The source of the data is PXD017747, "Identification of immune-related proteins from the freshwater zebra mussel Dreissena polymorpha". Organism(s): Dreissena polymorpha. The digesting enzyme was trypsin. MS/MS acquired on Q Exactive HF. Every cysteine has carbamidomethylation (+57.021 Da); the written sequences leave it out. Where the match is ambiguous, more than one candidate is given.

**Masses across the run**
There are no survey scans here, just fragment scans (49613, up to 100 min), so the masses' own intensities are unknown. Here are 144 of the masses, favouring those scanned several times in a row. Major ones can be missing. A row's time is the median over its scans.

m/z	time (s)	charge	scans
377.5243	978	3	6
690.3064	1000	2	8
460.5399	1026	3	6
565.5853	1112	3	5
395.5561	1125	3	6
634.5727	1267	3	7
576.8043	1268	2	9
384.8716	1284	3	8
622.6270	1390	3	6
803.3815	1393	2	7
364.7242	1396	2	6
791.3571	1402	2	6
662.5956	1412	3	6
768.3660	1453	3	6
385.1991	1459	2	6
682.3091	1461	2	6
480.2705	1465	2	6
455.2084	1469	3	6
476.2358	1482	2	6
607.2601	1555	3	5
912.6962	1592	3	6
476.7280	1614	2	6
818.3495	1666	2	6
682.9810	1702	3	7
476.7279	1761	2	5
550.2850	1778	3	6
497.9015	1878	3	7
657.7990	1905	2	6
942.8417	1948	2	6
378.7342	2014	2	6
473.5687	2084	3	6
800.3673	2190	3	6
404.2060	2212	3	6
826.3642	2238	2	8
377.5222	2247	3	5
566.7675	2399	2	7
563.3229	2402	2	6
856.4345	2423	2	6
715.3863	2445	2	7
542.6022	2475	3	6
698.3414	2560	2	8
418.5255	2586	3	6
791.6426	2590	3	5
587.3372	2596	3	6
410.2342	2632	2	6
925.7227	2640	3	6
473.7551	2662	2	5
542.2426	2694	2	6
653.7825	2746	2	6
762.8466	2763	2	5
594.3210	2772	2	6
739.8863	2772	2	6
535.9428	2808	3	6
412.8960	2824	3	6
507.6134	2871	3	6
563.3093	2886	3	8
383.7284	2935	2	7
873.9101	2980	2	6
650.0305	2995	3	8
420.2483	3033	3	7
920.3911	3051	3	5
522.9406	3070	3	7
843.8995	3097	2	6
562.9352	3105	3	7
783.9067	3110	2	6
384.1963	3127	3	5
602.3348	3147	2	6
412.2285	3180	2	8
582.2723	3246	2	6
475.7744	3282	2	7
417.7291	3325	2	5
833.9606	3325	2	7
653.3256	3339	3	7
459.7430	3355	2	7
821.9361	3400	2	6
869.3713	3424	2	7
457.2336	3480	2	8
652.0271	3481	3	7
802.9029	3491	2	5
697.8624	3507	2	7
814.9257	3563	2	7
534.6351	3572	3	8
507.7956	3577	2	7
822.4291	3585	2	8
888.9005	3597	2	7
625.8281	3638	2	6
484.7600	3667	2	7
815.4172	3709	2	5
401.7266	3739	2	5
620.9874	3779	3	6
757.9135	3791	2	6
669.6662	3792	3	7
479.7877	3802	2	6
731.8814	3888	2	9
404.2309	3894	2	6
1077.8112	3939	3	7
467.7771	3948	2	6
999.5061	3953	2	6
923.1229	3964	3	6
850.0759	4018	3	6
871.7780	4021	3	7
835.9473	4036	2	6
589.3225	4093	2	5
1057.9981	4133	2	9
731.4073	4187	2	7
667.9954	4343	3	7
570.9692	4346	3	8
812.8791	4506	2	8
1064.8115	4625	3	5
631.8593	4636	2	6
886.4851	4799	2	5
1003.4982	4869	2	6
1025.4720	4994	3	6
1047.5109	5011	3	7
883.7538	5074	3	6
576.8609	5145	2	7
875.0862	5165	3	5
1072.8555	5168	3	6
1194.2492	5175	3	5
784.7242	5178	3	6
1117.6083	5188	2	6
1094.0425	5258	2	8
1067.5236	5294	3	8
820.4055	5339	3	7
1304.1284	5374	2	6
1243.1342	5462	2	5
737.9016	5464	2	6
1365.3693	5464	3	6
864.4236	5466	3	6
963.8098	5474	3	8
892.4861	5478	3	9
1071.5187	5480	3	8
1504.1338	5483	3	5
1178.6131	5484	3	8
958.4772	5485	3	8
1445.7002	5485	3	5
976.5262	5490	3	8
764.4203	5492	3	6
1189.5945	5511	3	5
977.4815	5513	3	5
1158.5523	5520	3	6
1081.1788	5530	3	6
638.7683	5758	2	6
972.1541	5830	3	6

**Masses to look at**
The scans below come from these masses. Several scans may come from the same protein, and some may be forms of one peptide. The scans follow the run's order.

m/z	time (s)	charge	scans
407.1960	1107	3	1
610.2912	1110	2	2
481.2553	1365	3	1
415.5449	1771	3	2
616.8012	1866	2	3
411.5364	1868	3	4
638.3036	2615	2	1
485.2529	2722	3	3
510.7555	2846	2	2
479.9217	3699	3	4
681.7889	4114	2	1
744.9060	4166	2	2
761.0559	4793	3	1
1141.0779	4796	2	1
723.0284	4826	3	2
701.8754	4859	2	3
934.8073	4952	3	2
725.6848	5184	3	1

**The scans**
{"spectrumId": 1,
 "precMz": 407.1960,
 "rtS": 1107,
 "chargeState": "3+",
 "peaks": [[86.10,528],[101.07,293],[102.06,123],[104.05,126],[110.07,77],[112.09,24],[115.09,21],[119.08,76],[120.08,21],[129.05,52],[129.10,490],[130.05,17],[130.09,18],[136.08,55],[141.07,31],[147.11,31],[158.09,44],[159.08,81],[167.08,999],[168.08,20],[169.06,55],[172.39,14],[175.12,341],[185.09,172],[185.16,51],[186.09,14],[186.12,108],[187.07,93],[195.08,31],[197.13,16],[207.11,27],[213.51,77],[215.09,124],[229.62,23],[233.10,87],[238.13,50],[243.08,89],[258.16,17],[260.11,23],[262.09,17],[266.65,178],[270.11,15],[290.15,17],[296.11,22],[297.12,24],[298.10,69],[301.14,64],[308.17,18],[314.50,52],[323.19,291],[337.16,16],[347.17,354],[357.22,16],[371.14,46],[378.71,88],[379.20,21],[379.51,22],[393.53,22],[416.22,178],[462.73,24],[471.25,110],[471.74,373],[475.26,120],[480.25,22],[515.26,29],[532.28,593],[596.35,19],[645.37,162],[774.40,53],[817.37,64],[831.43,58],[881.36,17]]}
Peak identities: immonium L/I at 86.10 | immonium Q at 101.07 | a1 at 102.06 | immonium M at 104.05 | immonium R-NH3 at 112.09 | y1-NH3 at 158.09 | int. GE-CO at 159.08 | int. GE-H2O at 169.06 | y1 at 175.12 | int. QG at 186.09 | int. GK at 186.12 | int. GE at 187.07 | y4-NH3^2 at 229.62 | a2 at 233.10 | y4^2 at 238.13 | b2-H2O at 243.08 | int. MQ at 260.11 | y5^2 at 266.65 | y2 at 290.15 | y6^2 at 323.19 | y3 at 347.17 | b3-H2O at 371.14 | y7-H2O^2 at 378.71 | y8^2 at 416.22 | y9-H2O^2 at 471.25 | y9-NH3^2 at 471.74 | y4 at 475.26 | y9^2 at 480.25 | y5-NH3 at 515.26 | y5 at 532.28 | y6 at 645.37 | y7 at 774.40 | y8 at 831.43
Putative peptide: EMQGELGKGDR
Reliability: almost certain
Protein: NTR domain-containing protein (DPMN_187031, A0A9D4DN93)

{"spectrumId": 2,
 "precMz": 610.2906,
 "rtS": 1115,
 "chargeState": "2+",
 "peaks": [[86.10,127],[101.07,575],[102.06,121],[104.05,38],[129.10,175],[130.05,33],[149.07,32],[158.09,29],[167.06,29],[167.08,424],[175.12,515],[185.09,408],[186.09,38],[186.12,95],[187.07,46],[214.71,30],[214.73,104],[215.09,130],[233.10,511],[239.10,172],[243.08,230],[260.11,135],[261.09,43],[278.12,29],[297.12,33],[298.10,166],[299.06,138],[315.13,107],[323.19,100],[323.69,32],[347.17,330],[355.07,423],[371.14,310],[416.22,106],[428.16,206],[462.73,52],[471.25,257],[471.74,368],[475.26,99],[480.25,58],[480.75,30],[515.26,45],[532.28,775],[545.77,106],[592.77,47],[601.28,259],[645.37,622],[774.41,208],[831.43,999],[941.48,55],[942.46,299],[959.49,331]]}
Same neutral mass as scan 1, in a different charge state and at about the same time. Recurring here: scan 1's y4, y5, y6, y6^2, y7, y8, y8^2 and y9^2.
Peak identities: immonium L/I at 86.10 | immonium Q at 101.07 | a1 at 102.06 | immonium M at 104.05 | y1-NH3 at 158.09 | y1 at 175.12 | int. QG at 186.09 | int. GK at 186.12 | int. GE at 187.07 | a2 at 233.10 | b2-H2O at 243.08 | int. MQ at 260.11 | b2 at 261.09 | int. QGE-H2O at 297.12 | int. QGE at 315.13 | y6^2 at 323.19 | y3 at 347.17 | b3-H2O at 371.14 | y8^2 at 416.22 | b4-H2O at 428.16 | y9-H2O^2 at 471.25 | y9-NH3^2 at 471.74 | y4 at 475.26 | y9^2 at 480.25 | y5-NH3 at 515.26 | y5 at 532.28 | y10^2 at 545.77 | precursor-H2O^2 at 601.28 | y6 at 645.37 | y7 at 774.41 | y8 at 831.43 | y9-H2O at 941.48 | y9-NH3 at 942.46 | y9 at 959.49
Putative peptide: EMQGELGKGDR
Reliability: almost certain
Protein: NTR domain-containing protein (DPMN_187031, A0A9D4DN93)

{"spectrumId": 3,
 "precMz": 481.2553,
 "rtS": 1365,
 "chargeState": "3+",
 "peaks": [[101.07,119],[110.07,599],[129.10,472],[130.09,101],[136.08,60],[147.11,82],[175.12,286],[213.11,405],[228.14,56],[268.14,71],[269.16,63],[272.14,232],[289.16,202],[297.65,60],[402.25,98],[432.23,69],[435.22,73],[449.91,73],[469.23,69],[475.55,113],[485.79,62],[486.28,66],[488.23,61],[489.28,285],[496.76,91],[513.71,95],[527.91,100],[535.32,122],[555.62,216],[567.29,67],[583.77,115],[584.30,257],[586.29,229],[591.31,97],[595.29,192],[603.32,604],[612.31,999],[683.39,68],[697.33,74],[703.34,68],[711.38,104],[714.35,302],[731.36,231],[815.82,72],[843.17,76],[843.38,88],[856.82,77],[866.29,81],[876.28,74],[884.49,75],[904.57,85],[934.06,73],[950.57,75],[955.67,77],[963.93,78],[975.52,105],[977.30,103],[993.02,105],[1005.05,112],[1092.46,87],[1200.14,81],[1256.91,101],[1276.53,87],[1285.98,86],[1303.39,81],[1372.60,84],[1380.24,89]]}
Peak identities: a1 at 101.07 | y1 at 175.12 | b2-NH3 at 268.14 | y2-NH3 at 272.14 | y2 at 289.16 | b5-H2O^2 at 297.65 | y3 at 402.25 | y4 at 489.28 | y5-NH3 at 586.29 | b5-NH3 at 595.29 | y5 at 603.32 | b5 at 612.31 | a6 at 683.39 | b6 at 711.38 | y6-NH3 at 714.35
Putative peptide: QRTPEVQNSINR
Reliability: almost certain
Protein: NTR domain-containing protein (DPMN_187031, A0A9D4DN93)

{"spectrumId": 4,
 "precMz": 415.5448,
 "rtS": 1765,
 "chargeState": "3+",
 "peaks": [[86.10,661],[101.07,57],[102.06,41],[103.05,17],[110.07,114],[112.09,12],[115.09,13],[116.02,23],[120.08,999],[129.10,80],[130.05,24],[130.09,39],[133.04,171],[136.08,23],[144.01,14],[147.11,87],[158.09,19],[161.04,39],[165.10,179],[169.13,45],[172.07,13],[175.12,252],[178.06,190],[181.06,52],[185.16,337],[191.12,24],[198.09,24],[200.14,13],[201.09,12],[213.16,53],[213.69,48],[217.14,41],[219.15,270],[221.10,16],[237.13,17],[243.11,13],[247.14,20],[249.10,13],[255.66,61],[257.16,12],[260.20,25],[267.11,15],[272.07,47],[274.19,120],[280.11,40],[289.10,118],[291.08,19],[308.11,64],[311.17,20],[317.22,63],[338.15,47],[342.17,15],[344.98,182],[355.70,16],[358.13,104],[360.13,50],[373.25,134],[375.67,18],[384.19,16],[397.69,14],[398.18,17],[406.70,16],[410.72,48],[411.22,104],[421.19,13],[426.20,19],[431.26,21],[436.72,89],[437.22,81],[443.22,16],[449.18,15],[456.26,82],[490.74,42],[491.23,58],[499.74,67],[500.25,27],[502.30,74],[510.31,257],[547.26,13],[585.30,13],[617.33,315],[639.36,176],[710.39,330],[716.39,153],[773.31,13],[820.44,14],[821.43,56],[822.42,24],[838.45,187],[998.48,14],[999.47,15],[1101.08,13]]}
Peak identities: immonium Q at 101.07 | immonium E at 102.06 | immonium H at 110.07 | immonium R-NH3 at 112.09 | immonium F at 120.08 | immonium C(cam) at 133.04 | y1-NH3 at 158.09 | y1 at 175.12 | int. AE at 201.09 | a2 at 219.15 | int. HV at 237.13 | b2 at 247.14 | int. EH-H2O at 249.10 | y4^2 at 255.66 | y2-NH3 at 257.16 | int. EH at 267.11 | y2 at 274.19 | int. FC-CO at 280.11 | int. CQ at 289.10 | int. FC at 308.11 | y5-H2O^2 at 311.17 | int. AEH at 338.15 | y6^2 at 355.70 | int. CQA at 360.13 | y3 at 373.25 | y7-H2O^2 at 410.72 | y7-NH3^2 at 411.22 | int. AEHV at 437.22 | y8-H2O^2 at 490.74 | y8-NH3^2 at 491.23 | y8^2 at 499.74 | y4 at 510.31 | y5 at 639.36 | y6 at 710.39 | y7-H2O at 820.44 | y7 at 838.45 | y8 at 998.48
Putative peptide: VFCQAEHVVR
Reliability: almost certain
Protein: NTR domain-containing protein (DPMN_187031, A0A9D4DN93)

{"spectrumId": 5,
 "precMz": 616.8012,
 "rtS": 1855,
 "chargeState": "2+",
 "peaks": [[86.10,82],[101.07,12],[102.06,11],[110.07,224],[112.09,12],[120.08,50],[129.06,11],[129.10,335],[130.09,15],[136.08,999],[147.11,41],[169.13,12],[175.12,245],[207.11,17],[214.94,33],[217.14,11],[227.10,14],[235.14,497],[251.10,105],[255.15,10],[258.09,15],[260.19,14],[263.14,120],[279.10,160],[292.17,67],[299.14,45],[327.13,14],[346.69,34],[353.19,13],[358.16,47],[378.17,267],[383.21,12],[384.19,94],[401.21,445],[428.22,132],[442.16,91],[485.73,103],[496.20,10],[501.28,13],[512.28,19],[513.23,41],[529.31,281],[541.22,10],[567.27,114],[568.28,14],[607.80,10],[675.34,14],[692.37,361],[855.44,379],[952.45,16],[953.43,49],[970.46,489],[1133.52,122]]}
Peak identities: immonium E at 102.06 | immonium R-NH3 at 112.09 | immonium Y at 136.08 | y1 at 175.12 | int. PE at 227.10 | a2 at 235.14 | int. YD-CO at 251.10 | b2 at 263.14 | int. YD at 279.10 | int. YK at 292.17 | int. YY-CO at 299.14 | int. YY at 327.13 | y5^2 at 346.69 | b3 at 378.17 | y3-H2O at 383.21 | y3-NH3 at 384.19 | y3 at 401.21 | y6^2 at 428.22 | int. YDY at 442.16 | y7^2 at 485.73 | y4-NH3 at 512.28 | y4 at 529.31 | b4 at 541.22 | y8^2 at 567.27 | precursor-H2O^2 at 607.80 | y5-NH3 at 675.34 | y5 at 692.37 | y6 at 855.44 | y7-H2O at 952.45 | y7-NH3 at 953.43 | y7 at 970.46 | y8 at 1133.52
Putative peptide: VYDYYKPER
Reliability: almost certain
Protein: NTR domain-containing protein (DPMN_187031, A0A9D4DN93)

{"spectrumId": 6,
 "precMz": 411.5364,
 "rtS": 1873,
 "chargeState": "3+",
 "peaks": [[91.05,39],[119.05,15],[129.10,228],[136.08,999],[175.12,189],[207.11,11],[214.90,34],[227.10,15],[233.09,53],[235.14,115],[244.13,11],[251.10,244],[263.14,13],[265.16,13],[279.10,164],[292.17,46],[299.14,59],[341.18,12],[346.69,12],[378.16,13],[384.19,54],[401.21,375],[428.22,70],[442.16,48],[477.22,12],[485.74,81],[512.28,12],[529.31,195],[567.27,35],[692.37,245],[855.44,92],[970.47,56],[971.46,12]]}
The same neutral mass as scan 5, in a different charge state and at about the same time. The peaks in common include that scan's y4, y5, y5^2, y6, y6^2, y7, y7^2 and y8^2.
Peak identities: immonium Y at 136.08 | y1 at 175.12 | int. PE at 227.10 | a2 at 235.14 | int. YD-CO at 251.10 | b2 at 263.14 | y4^2 at 265.16 | int. YD at 279.10 | int. YK at 292.17 | y5^2 at 346.69 | b3 at 378.16 | y3-NH3 at 384.19 | y3 at 401.21 | y6^2 at 428.22 | int. YDY at 442.16 | y7-NH3^2 at 477.22 | y7^2 at 485.74 | y4-NH3 at 512.28 | y4 at 529.31 | y8^2 at 567.27 | y5 at 692.37 | y6 at 855.44 | y7 at 970.47
Putative peptide: VYDYYKPER
Reliability: almost certain
Protein: NTR domain-containing protein (DPMN_187031, A0A9D4DN93)

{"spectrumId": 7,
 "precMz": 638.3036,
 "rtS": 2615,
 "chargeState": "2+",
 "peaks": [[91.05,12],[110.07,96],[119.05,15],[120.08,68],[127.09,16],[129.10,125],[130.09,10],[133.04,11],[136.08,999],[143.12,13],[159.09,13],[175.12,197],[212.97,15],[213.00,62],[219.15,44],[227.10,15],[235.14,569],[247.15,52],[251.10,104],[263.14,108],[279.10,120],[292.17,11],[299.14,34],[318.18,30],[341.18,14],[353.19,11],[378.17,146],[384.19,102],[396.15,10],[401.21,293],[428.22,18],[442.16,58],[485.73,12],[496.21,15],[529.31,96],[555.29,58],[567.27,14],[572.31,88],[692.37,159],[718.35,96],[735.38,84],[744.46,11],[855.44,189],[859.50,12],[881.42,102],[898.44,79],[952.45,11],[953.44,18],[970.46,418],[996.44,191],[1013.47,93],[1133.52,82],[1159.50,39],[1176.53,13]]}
Peak identities: immonium Y at 136.08 | y1 at 175.12 | int. PE at 227.10 | int. YD-CO at 251.10 | int. YD at 279.10 | int. YK at 292.17 | y3-NH3 at 384.19 | y3 at 401.21 | y6^2 at 428.22 | int. YDY at 442.16 | y7^2 at 485.73 | y4 at 529.31 | y8^2 at 567.27 | y5 at 692.37 | y6 at 855.44 | y7-H2O at 952.45 | y7-NH3 at 953.44 | y7 at 970.46 | y8 at 1133.52
Putative peptide: (carb)-VYDYYKPER
Reliability: less likely
Alternatives: VYDYYK(carb)PER (less likely)
Protein: NTR domain-containing protein (DPMN_187031, A0A9D4DN93), if the peptide is right

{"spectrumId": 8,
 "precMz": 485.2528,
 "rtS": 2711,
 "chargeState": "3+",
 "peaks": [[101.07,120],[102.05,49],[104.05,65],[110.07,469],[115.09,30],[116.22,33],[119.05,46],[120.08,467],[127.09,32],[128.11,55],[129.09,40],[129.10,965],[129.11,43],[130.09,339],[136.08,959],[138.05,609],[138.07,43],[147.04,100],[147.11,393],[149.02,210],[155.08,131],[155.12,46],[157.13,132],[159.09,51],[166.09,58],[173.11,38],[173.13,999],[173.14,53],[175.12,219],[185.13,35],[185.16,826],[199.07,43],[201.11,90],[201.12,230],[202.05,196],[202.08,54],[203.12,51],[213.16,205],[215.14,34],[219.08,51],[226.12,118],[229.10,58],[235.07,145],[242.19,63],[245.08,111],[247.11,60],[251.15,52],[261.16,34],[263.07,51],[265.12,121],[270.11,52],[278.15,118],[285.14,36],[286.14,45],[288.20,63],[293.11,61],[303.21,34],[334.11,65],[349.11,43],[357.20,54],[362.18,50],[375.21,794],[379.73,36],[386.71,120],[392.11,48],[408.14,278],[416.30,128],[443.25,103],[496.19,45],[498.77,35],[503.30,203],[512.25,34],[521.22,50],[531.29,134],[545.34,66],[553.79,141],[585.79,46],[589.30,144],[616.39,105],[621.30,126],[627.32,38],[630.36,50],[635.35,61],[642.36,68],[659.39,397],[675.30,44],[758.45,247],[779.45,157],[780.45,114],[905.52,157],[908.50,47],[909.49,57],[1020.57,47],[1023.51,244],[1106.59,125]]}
Peak identities: immonium E at 102.05 | immonium M at 104.05 | immonium F at 120.08 | y1-H2O at 129.10 | immonium R at 129.11 | y1-NH3 at 130.09 | y1 at 147.11 | a2 at 173.13 | b2 at 201.12 | y2 at 303.21 | int. M(ox)SN at 349.11 | y6^2 at 379.73 | y3 at 416.30 | int. M(ox)SNF at 496.19 | y4 at 545.34 | y10^2 at 627.32 | y5-NH3 at 642.36 | y5 at 659.39 | y6 at 758.45 | y7 at 905.52 | y9 at 1106.59
Putative peptide: TVM(ox)SNFVNELRK
Reliability: almost certain
Protein: NTR domain-containing protein (DPMN_187031, A0A9D4DN93)

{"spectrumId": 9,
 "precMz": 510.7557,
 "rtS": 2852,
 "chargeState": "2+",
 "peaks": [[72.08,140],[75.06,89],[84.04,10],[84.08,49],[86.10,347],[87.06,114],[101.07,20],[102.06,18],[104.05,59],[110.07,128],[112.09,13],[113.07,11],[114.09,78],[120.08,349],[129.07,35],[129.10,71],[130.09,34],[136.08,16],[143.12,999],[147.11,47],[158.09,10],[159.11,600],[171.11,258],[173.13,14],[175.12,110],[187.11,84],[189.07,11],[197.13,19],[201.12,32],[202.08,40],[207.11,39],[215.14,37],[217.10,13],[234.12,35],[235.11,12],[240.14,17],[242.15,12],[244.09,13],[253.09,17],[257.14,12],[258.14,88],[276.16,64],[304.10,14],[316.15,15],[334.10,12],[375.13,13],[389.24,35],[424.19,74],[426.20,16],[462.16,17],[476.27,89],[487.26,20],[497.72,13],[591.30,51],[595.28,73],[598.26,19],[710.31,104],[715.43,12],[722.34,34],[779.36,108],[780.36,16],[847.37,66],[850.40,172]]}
Peak identities: immonium E-H2O at 84.04 | immonium K-NH3 at 84.08 | immonium L/I at 86.10 | int. AG-CO at 101.07 | immonium E at 102.06 | immonium M at 104.05 | int. AG at 129.07 | y1-H2O at 129.10 | y1-NH3 at 130.09 | a2 at 143.12 | y1 at 147.11 | b2 at 171.11 | int. SL-CO at 173.13 | int. GM at 189.07 | int. SL at 201.12 | b3 at 242.15 | y2-H2O at 258.14 | y2 at 276.16 | int. GMD at 304.10 | int. DSL at 316.15 | int. AGMD at 375.13 | y3 at 389.24 | y4 at 476.27 | y5 at 591.30 | y6 at 722.34 | y7 at 779.36 | y8 at 850.40
Putative peptide: GIAGMDSLEK
Reliability: almost certain
Protein: NTR domain-containing protein (DPMN_187031, A0A9D4DN93)

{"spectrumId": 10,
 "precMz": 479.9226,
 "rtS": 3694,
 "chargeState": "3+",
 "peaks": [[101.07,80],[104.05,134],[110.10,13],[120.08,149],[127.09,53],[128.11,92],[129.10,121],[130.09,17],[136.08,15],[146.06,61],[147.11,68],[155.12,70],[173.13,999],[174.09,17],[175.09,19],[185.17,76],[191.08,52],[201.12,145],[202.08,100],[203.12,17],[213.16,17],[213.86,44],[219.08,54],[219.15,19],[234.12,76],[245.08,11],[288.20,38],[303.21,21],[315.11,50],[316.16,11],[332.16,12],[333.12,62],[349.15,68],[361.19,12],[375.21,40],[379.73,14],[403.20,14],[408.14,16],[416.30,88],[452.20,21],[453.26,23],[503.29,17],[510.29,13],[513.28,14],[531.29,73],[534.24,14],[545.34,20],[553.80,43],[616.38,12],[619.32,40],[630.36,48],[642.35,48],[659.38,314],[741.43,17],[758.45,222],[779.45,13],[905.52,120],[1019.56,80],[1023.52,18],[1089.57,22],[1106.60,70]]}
Against scan 8, the neutral mass is about 15.99 Da lighter. The peaks in common include scan 8's y2, y3, y4, y5, y6, y6^2, y7 and y9. Shifted by that mass, divided by the ion's charge: that scan's y10^2 to 619.32.
Peak identities: immonium M at 104.05 | immonium F at 120.08 | y1-H2O at 129.10 | y1-NH3 at 130.09 | y1 at 147.11 | a2 at 173.13 | int. SN-CO at 174.09 | int. MS-CO at 191.08 | b2 at 201.12 | int. SN at 202.08 | int. MS at 219.08 | y2 at 303.21 | int. MSN-H2O at 315.11 | b3 at 332.16 | int. MSN at 333.12 | int. SNF at 349.15 | int. NFV at 361.19 | y6^2 at 379.73 | y3 at 416.30 | y7^2 at 453.26 | y8^2 at 510.29 | int. NELR at 513.28 | y4 at 545.34 | y9^2 at 553.80 | y10^2 at 619.32 | y5-NH3 at 642.35 | y5 at 659.38 | y6-NH3 at 741.43 | y6 at 758.45 | y7 at 905.52 | y8 at 1019.56 | y9-NH3 at 1089.57 | y9 at 1106.60
Putative peptide: TVMSNFVNELRK
Reliability: almost certain
Protein: NTR domain-containing protein (DPMN_187031, A0A9D4DN93)

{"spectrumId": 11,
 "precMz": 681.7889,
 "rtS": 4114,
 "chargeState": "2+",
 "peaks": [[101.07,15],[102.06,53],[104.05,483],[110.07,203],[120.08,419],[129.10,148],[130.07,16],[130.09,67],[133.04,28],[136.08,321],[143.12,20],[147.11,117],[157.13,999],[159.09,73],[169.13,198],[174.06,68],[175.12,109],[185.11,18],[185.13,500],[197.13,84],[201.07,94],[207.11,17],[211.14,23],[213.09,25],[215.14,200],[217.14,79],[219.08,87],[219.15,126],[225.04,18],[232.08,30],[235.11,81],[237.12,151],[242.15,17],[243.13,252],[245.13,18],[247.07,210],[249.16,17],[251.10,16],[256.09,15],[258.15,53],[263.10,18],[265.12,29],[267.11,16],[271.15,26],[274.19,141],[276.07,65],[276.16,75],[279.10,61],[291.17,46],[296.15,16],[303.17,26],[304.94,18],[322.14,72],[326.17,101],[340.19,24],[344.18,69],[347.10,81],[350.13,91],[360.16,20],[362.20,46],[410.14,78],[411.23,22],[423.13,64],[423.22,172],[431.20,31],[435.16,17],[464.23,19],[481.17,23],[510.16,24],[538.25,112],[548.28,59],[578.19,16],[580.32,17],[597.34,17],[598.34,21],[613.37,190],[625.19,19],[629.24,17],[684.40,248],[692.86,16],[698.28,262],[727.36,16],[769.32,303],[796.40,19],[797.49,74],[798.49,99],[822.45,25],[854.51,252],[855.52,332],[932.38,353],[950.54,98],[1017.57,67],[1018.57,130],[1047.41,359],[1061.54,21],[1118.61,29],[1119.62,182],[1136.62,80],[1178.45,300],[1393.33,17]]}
Peak identities: immonium E at 102.06 | immonium M at 104.05 | immonium F at 120.08 | y1-H2O at 129.10 | y1-NH3 at 130.09 | immonium C(cam) at 133.04 | immonium Y at 136.08 | y1 at 147.11 | a2 at 157.13 | b2 at 185.13 | int. YA-CO at 207.11 | int. LM-CO at 217.14 | int. MD-CO at 219.08 | int. AC at 232.08 | int. YA at 235.11 | int. LM at 245.13 | int. MD at 247.07 | int. DY-CO at 251.10 | y2-H2O at 258.15 | int. CD at 276.07 | y2 at 276.16 | int. DY at 279.10 | int. ACD at 347.10 | int. DYA at 350.13 | int. LMD at 360.16 | int. MDY at 410.14 | int. CDF at 423.13 | y3 at 423.22 | b4 at 431.20 | int. MDYA at 481.17 | int. DYAC at 510.16 | y4 at 538.25 | y5 at 698.28 | y6 at 769.32 | y7 at 932.38 | y8 at 1047.41 | y9 at 1178.45
Putative peptide: ALMDYACDFEK
Reliability: almost certain
Protein: NTR domain-containing protein (DPMN_187031, A0A9D4DN93) (or a close relative)

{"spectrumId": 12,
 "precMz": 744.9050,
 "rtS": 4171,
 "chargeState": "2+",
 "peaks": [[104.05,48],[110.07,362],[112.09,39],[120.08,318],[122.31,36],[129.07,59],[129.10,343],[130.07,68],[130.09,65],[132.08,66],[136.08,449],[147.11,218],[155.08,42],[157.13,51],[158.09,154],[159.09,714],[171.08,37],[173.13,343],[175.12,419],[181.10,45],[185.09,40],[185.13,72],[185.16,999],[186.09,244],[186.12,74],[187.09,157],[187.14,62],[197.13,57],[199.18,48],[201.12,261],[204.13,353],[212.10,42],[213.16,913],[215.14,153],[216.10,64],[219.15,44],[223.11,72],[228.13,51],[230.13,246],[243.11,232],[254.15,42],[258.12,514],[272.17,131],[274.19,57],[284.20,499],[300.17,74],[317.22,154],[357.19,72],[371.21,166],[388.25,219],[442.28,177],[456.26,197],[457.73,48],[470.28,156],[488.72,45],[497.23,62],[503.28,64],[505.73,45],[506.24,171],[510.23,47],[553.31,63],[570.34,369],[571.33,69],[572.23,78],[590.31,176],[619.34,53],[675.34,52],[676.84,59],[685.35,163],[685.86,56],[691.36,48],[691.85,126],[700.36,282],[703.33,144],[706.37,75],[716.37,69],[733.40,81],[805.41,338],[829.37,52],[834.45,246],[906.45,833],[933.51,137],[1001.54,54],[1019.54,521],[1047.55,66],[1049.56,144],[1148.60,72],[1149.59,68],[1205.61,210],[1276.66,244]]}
Peak identities: y1-H2O at 129.10 | y1-NH3 at 130.09 | y1 at 147.11 | int. AI-CO at 157.13 | immonium W at 159.09 | int. AI at 185.13 | a2 at 185.16 | y2-H2O at 186.12 | int. LT-CO at 187.14 | int. LT-H2O at 197.13 | y2 at 204.13 | b2 at 213.16 | int. LT at 215.14 | int. SQ at 216.10 | int. AW-CO at 230.13 | int. AW at 258.12 | int. WL-CO at 272.17 | b3 at 284.20 | int. WL at 300.17 | y3 at 317.22 | int. VAW at 357.19 | int. AWL at 371.21 | y4 at 388.25 | a4 at 442.28 | b4 at 470.28 | y5 at 503.28 | y6 at 590.31 | y7-H2O at 700.36 | y8 at 805.41 | y9 at 906.45 | y10-H2O at 1001.54 | y10 at 1019.54 | y11 at 1205.61 | y12 at 1276.66
Putative peptide: IVAWLTSQSDAIGK
Reliability: almost certain
Protein: NTR domain-containing protein (DPMN_187031, A0A9D4DN93)

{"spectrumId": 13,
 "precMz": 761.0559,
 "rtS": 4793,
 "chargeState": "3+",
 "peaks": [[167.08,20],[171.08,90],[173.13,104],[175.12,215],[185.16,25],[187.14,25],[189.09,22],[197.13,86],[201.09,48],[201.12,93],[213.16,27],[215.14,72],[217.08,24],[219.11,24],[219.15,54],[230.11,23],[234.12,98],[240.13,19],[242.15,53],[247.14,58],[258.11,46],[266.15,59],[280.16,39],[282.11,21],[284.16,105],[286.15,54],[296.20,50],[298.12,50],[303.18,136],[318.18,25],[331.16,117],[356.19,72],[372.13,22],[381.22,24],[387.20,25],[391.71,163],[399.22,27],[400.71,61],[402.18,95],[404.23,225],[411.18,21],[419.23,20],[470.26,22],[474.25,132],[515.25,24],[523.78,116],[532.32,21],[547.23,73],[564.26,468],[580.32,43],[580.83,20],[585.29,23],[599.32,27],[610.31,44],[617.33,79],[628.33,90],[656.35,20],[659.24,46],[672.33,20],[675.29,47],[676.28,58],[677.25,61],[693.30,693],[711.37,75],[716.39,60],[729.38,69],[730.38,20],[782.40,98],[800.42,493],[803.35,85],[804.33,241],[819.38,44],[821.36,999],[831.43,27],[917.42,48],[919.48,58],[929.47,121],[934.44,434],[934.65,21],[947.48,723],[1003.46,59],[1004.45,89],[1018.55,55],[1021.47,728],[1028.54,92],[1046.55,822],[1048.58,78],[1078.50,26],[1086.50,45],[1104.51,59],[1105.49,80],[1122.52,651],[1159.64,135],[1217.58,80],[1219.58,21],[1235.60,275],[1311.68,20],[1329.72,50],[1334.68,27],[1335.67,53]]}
Peak identities: int. TS-H2O at 171.08 | int. SL-CO at 173.13 | y1 at 175.12 | int. VL-CO at 185.16 | int. LT-CO at 187.14 | int. TS at 189.09 | int. LT-H2O at 197.13 | int. SL at 201.12 | int. VL at 213.16 | int. LT at 215.14 | int. AF at 219.11 | int. FV-CO at 219.15 | int. TQ at 230.11 | int. LQ at 242.15 | int. FV at 247.14 | int. QE at 258.11 | y2-NH3 at 286.15 | y2 at 303.18 | int. AFV at 318.18 | b3 at 331.16 | b7-H2O^2 at 356.19 | y3-NH3 at 387.20 | b8-H2O^2 at 391.71 | int. PSLT at 399.22 | b8^2 at 400.71 | y6-H2O^2 at 402.18 | y3 at 404.23 | y6^2 at 411.18 | int. TAFV at 419.23 | int. PSLTA at 470.26 | b9^2 at 474.25 | b5 at 515.25 | b10^2 at 523.78 | y4-NH3 at 547.23 | y4 at 564.26 | b11^2 at 580.32 | b6-H2O at 610.31 | int. PSLTAF at 617.33 | b6 at 628.33 | y5-H2O at 675.29 | y5-NH3 at 676.28 | y5 at 693.30 | b7-H2O at 711.37 | b7 at 729.38 | b8-H2O at 782.40 | b8 at 800.42 | y6-H2O at 803.35 | y6-NH3 at 804.33 | y6 at 821.36 | b9-H2O at 929.47 | y7 at 934.44 | b9 at 947.48 | y8-H2O at 1003.46 | y8-NH3 at 1004.45 | a10 at 1018.55 | y8 at 1021.47 | b10-H2O at 1028.54 | b10 at 1046.55 | y9-H2O at 1104.51 | y9-NH3 at 1105.49 | y9 at 1122.52 | b11 at 1159.64 | y10 at 1235.60 | b13-H2O at 1329.72 | y11 at 1334.68
Putative peptide: KSDPSLTAFVLTSLQECTQR
Reliability: almost certain
Protein: NTR domain-containing protein (DPMN_187031, A0A9D4DN93)

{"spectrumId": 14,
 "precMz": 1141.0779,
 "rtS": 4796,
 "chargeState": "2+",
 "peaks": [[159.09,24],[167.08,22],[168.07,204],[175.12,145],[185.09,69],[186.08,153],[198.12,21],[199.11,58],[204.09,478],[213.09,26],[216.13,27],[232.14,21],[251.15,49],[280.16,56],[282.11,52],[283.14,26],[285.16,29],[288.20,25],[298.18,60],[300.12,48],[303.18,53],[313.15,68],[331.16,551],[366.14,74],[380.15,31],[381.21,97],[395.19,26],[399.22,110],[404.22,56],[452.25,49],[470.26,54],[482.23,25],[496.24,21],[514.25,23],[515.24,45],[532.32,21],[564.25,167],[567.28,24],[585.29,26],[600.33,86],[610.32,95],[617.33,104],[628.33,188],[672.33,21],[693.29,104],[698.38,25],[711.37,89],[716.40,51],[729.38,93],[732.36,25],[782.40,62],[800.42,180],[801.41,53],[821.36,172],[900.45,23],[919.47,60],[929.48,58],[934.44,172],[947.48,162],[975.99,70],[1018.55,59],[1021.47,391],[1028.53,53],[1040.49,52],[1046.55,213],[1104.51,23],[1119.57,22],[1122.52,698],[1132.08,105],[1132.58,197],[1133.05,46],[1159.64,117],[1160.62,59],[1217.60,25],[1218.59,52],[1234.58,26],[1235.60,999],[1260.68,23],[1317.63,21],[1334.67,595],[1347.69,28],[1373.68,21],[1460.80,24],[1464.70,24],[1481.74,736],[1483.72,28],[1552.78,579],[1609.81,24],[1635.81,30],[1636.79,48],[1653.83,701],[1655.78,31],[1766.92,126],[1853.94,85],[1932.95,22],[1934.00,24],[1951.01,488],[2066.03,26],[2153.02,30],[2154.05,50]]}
The same neutral mass as scan 13, at another charge and at about the same time. Shared peaks include that scan's y4, y5, y6, y7, y8, y9, y10 and y11.
Peak identities: int. PS-H2O at 167.08 | y1 at 175.12 | int. PS at 185.09 | b2-H2O at 198.12 | b2-NH3 at 199.11 | int. DP at 213.09 | b2 at 216.13 | int. PSL-H2O at 280.16 | int. SDP-H2O at 282.11 | int. PSL at 298.18 | int. SDP at 300.12 | y2 at 303.18 | b3-H2O at 313.15 | b3 at 331.16 | int. PSLT at 399.22 | y3 at 404.22 | int. PSLTA at 470.26 | b5 at 515.24 | y4 at 564.25 | a6 at 600.33 | b6-H2O at 610.32 | b6 at 628.33 | y5 at 693.29 | b7-H2O at 711.37 | b7 at 729.38 | b8-H2O at 782.40 | b8 at 800.42 | y6 at 821.36 | b9-H2O at 929.48 | y7 at 934.44 | b9 at 947.48 | y17^2 at 975.99 | y8 at 1021.47 | b10-H2O at 1028.53 | b10 at 1046.55 | y9-H2O at 1104.51 | y9 at 1122.52 | precursor-H2O^2 at 1132.08 | precursor-NH3^2 at 1132.58 | b11 at 1159.64 | y10-H2O at 1217.60 | y10-NH3 at 1218.59 | y10 at 1235.60 | b12 at 1260.68 | y11-NH3 at 1317.63 | y11 at 1334.67 | b14 at 1460.80 | y12-NH3 at 1464.70 | y12 at 1481.74 | y13 at 1552.78 | y14-H2O at 1635.81 | y14-NH3 at 1636.79 | y14 at 1653.83 | y15 at 1766.92 | y16 at 1853.94 | y17 at 1951.01 | y18 at 2066.03
Putative peptide: KSDPSLTAFVLTSLQECTQR
Reliability: almost certain
Protein: NTR domain-containing protein (DPMN_187031, A0A9D4DN93)

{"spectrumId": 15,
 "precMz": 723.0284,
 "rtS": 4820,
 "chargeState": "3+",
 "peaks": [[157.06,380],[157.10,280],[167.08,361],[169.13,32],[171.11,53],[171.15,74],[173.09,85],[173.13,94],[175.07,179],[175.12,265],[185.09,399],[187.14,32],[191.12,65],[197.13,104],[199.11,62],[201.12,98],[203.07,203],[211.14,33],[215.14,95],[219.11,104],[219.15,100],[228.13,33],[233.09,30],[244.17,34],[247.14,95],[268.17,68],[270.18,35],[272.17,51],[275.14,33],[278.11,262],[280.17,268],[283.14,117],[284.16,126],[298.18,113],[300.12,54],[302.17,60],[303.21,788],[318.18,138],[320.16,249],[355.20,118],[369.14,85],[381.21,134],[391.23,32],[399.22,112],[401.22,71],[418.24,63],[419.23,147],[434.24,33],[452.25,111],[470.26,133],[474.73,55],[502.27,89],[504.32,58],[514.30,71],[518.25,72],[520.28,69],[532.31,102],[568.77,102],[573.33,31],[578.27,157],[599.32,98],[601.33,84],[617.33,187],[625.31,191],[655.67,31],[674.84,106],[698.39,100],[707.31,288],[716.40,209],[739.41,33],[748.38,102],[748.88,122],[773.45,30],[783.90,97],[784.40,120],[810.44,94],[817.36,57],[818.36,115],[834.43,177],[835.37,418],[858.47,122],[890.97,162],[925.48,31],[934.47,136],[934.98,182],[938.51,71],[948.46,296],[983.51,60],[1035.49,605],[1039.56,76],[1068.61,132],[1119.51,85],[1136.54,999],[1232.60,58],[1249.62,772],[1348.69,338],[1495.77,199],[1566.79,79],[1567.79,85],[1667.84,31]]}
Peak identities: int. PS-CO at 157.10 | int. PS-H2O at 167.08 | int. TA at 173.09 | int. SL-CO at 173.13 | a2 at 175.07 | int. PS at 185.09 | int. LT-CO at 187.14 | int. AF-CO at 191.12 | int. LT-H2O at 197.13 | int. SL at 201.12 | b2 at 203.07 | int. LT at 215.14 | int. AF at 219.11 | int. FV-CO at 219.15 | int. FV at 247.14 | int. PSL-H2O at 280.17 | int. SLT-H2O at 284.16 | int. PSL at 298.18 | b3 at 300.12 | int. SLT at 302.17 | int. AFV at 318.18 | int. TAF at 320.16 | b4-H2O at 369.14 | int. PSLT at 399.22 | y3-NH3 at 401.22 | y3 at 418.24 | y7^2 at 474.73 | y8^2 at 518.25 | y9^2 at 568.77 | y4 at 578.27 | int. PSLTAF at 617.33 | y10^2 at 625.31 | y17^3 at 655.67 | y11^2 at 674.84 | y5 at 707.31 | y12^2 at 748.38 | y12^2 isotope at 748.88 | y13^2 at 783.90 | y13^2 isotope at 784.40 | y6-H2O at 817.36 | y14^2 at 834.43 | y6 at 835.37 | y15^2 at 890.97 | y16-H2O^2 at 925.48 | y16^2 at 934.47 | y16^2 isotope at 934.98 | y7 at 948.46 | y8 at 1035.49 | y9-NH3 at 1119.51 | y9 at 1136.54 | y10-NH3 at 1232.60 | y10 at 1249.62 | y11 at 1348.69 | y12 at 1495.77 | y13 at 1566.79 | y13 isotope at 1567.79 | y14 at 1667.84
Putative peptide: SDPSLTAFVLTSLQECTQR(me)
Reliability: less likely
Protein: NTR domain-containing protein (DPMN_187031, A0A9D4DN93), if the peptide is right

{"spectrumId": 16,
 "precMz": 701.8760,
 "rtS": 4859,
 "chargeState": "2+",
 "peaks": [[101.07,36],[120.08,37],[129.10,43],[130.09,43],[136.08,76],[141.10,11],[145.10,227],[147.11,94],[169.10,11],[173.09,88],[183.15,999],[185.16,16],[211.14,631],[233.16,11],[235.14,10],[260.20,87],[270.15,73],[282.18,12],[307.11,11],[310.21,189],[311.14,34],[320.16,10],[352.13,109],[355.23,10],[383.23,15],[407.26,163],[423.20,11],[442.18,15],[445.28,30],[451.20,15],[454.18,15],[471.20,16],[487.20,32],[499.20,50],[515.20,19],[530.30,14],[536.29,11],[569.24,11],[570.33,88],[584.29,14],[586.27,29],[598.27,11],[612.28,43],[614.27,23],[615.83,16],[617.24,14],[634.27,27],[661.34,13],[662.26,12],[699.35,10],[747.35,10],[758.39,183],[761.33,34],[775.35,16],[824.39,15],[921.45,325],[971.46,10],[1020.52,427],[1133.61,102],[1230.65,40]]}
Peak identities: immonium F at 120.08 | y1-H2O at 129.10 | y1-NH3 at 130.09 | immonium Y at 136.08 | int. AP-CO at 141.10 | a2 at 145.10 | y1 at 147.11 | int. AP at 169.10 | b2 at 173.09 | int. PI-CO at 183.15 | int. PI at 211.14 | y2 at 260.20 | b3 at 270.15 | int. API at 282.18 | int. PIV at 310.21 | int. YF at 311.14 | int. VYG at 320.16 | int. YGM at 352.13 | a4 at 355.23 | b4 at 383.23 | y3 at 407.26 | int. VYGM at 451.20 | int. GMYF at 499.20 | int. PIVYG at 530.30 | y4 at 570.33 | y10^2 at 615.83 | int. PIVYGM at 661.34 | y6 at 758.39 | y7 at 921.45 | y8 at 1020.52 | y9 at 1133.61 | y10 at 1230.65
Putative peptide: TAPIVYGMYFLK
Reliability: almost certain
Protein: NTR domain-containing protein (DPMN_187031, A0A9D4DN93)

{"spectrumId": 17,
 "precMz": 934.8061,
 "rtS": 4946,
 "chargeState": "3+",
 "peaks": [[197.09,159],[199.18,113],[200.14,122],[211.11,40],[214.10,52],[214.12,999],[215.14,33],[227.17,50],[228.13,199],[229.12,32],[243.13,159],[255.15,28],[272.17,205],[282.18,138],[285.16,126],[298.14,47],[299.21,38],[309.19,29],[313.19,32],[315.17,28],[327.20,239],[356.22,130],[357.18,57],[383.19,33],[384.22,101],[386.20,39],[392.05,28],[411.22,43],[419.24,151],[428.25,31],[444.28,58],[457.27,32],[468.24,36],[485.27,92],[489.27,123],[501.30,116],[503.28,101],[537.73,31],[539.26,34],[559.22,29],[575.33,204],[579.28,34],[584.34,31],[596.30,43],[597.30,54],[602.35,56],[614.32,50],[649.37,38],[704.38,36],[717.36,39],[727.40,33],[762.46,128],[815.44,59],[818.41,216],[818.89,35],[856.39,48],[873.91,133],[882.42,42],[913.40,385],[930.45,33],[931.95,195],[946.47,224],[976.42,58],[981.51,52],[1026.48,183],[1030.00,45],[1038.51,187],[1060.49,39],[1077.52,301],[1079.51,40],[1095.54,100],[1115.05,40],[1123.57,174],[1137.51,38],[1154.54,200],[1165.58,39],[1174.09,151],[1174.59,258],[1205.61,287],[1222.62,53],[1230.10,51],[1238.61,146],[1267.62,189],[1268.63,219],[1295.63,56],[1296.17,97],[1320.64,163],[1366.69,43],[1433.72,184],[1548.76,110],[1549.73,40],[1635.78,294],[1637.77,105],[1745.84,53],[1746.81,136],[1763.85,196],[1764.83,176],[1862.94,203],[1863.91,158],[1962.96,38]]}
Peak identities: b2-NH3 at 197.09 | int. NL-CO at 200.14 | b2 at 214.12 | int. LE-CO at 215.14 | int. NL at 228.13 | int. DL at 229.12 | int. LE at 243.13 | y2-NH3 at 255.15 | y2 at 272.17 | int. GIN at 285.16 | a3 at 299.21 | b3-H2O at 309.19 | int. NVV at 313.19 | int. VQS at 315.17 | b3 at 327.20 | int. NLE at 357.18 | int. GINV at 384.22 | int. TGIN at 386.20 | y3 at 419.24 | y9^2 at 539.26 | y5 at 575.33 | b6-H2O at 596.30 | b6 at 614.32 | y6 at 704.38 | y12^2 at 717.36 | b7 at 727.40 | y7 at 818.41 | y15-NH3^2 at 873.91 | y15^2 at 882.42 | y16^2 at 931.95 | y8 at 946.47 | y18-NH3^2 at 1030.00 | y18^2 at 1038.51 | y9-NH3 at 1060.49 | y9 at 1077.52 | y20-NH3^2 at 1115.05 | y20^2 at 1123.57 | y21-NH3^2 at 1165.58 | y21^2 at 1174.09 | y21^2 isotope at 1174.59 | y10 at 1205.61 | y22-NH3^2 at 1230.10 | y22^2 at 1238.61 | y11 at 1320.64 | y12 at 1433.72 | y13 at 1548.76 | y14 at 1635.78 | y15-H2O at 1745.84 | y15-NH3 at 1746.81 | y15 at 1763.85 | y16 at 1862.94
Putative peptide: VNLETGINVVQSDLDKMQNEGVFPR
Reliability: almost certain
Protein: NTR domain-containing protein (DPMN_187031, A0A9D4DN93)

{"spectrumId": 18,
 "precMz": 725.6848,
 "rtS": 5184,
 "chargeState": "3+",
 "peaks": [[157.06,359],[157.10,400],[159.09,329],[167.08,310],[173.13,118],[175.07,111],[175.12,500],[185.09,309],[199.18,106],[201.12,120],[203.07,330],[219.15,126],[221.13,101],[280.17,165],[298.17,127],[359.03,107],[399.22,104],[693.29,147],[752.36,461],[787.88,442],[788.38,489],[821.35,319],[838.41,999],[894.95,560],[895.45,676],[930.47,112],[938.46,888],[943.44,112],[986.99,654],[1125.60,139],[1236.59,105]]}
Peak identities: no assignments
Putative peptide: unidentified

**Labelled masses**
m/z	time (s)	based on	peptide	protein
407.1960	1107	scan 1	EMQGELGKGDR	NTR domain-containing protein (A0A9D4DN93)
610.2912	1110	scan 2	EMQGELGKGDR	NTR domain-containing protein (A0A9D4DN93)
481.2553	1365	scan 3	QRTPEVQNSINR	NTR domain-containing protein (A0A9D4DN93)
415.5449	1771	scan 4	VFCQAEHVVR	NTR domain-containing protein (A0A9D4DN93)
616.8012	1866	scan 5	VYDYYKPER	NTR domain-containing protein (A0A9D4DN93)
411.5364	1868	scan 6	VYDYYKPER	NTR domain-containing protein (A0A9D4DN93)
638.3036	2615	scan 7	(carb)-VYDYYKPER (only a guess)	NTR domain-containing protein (A0A9D4DN93), if the peptide is right
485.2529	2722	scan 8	TVM(ox)SNFVNELRK	NTR domain-containing protein (A0A9D4DN93)
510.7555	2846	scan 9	GIAGMDSLEK	NTR domain-containing protein (A0A9D4DN93)
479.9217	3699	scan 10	TVMSNFVNELRK	NTR domain-containing protein (A0A9D4DN93)
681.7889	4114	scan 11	ALMDYACDFEK	NTR domain-containing protein (A0A9D4DN93) (or a close relative)
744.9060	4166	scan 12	IVAWLTSQSDAIGK	NTR domain-containing protein (A0A9D4DN93)
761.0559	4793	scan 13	KSDPSLTAFVLTSLQECTQR	NTR domain-containing protein (A0A9D4DN93)
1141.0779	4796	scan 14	KSDPSLTAFVLTSLQECTQR	NTR domain-containing protein (A0A9D4DN93)
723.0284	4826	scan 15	SDPSLTAFVLTSLQECTQR(me) (only a guess)	NTR domain-containing protein (A0A9D4DN93), if the peptide is right
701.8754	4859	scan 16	TAPIVYGMYFLK	NTR domain-containing protein (A0A9D4DN93)
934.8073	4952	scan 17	VNLETGINVVQSDLDKMQNEGVFPR	NTR domain-containing protein (A0A9D4DN93)
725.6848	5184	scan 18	unlabelled	-

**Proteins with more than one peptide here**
- Scans 1, 2, 3, 4, 5, 6, 8, 9, 10, 11, 12, 13, 14, 16 and 17: 11 peptides of NTR domain-containing protein (DPMN_187031, A0A9D4DN93). These scans cover residues 831-842, 896-915, 940-980, 1068-1081, 1258-1282, 1329-1337, 1404-1414 and 1517-1528 of its 1534 residues. 1 of the peptides could also come from a close relative. Scans 7 and 15 may belong here too.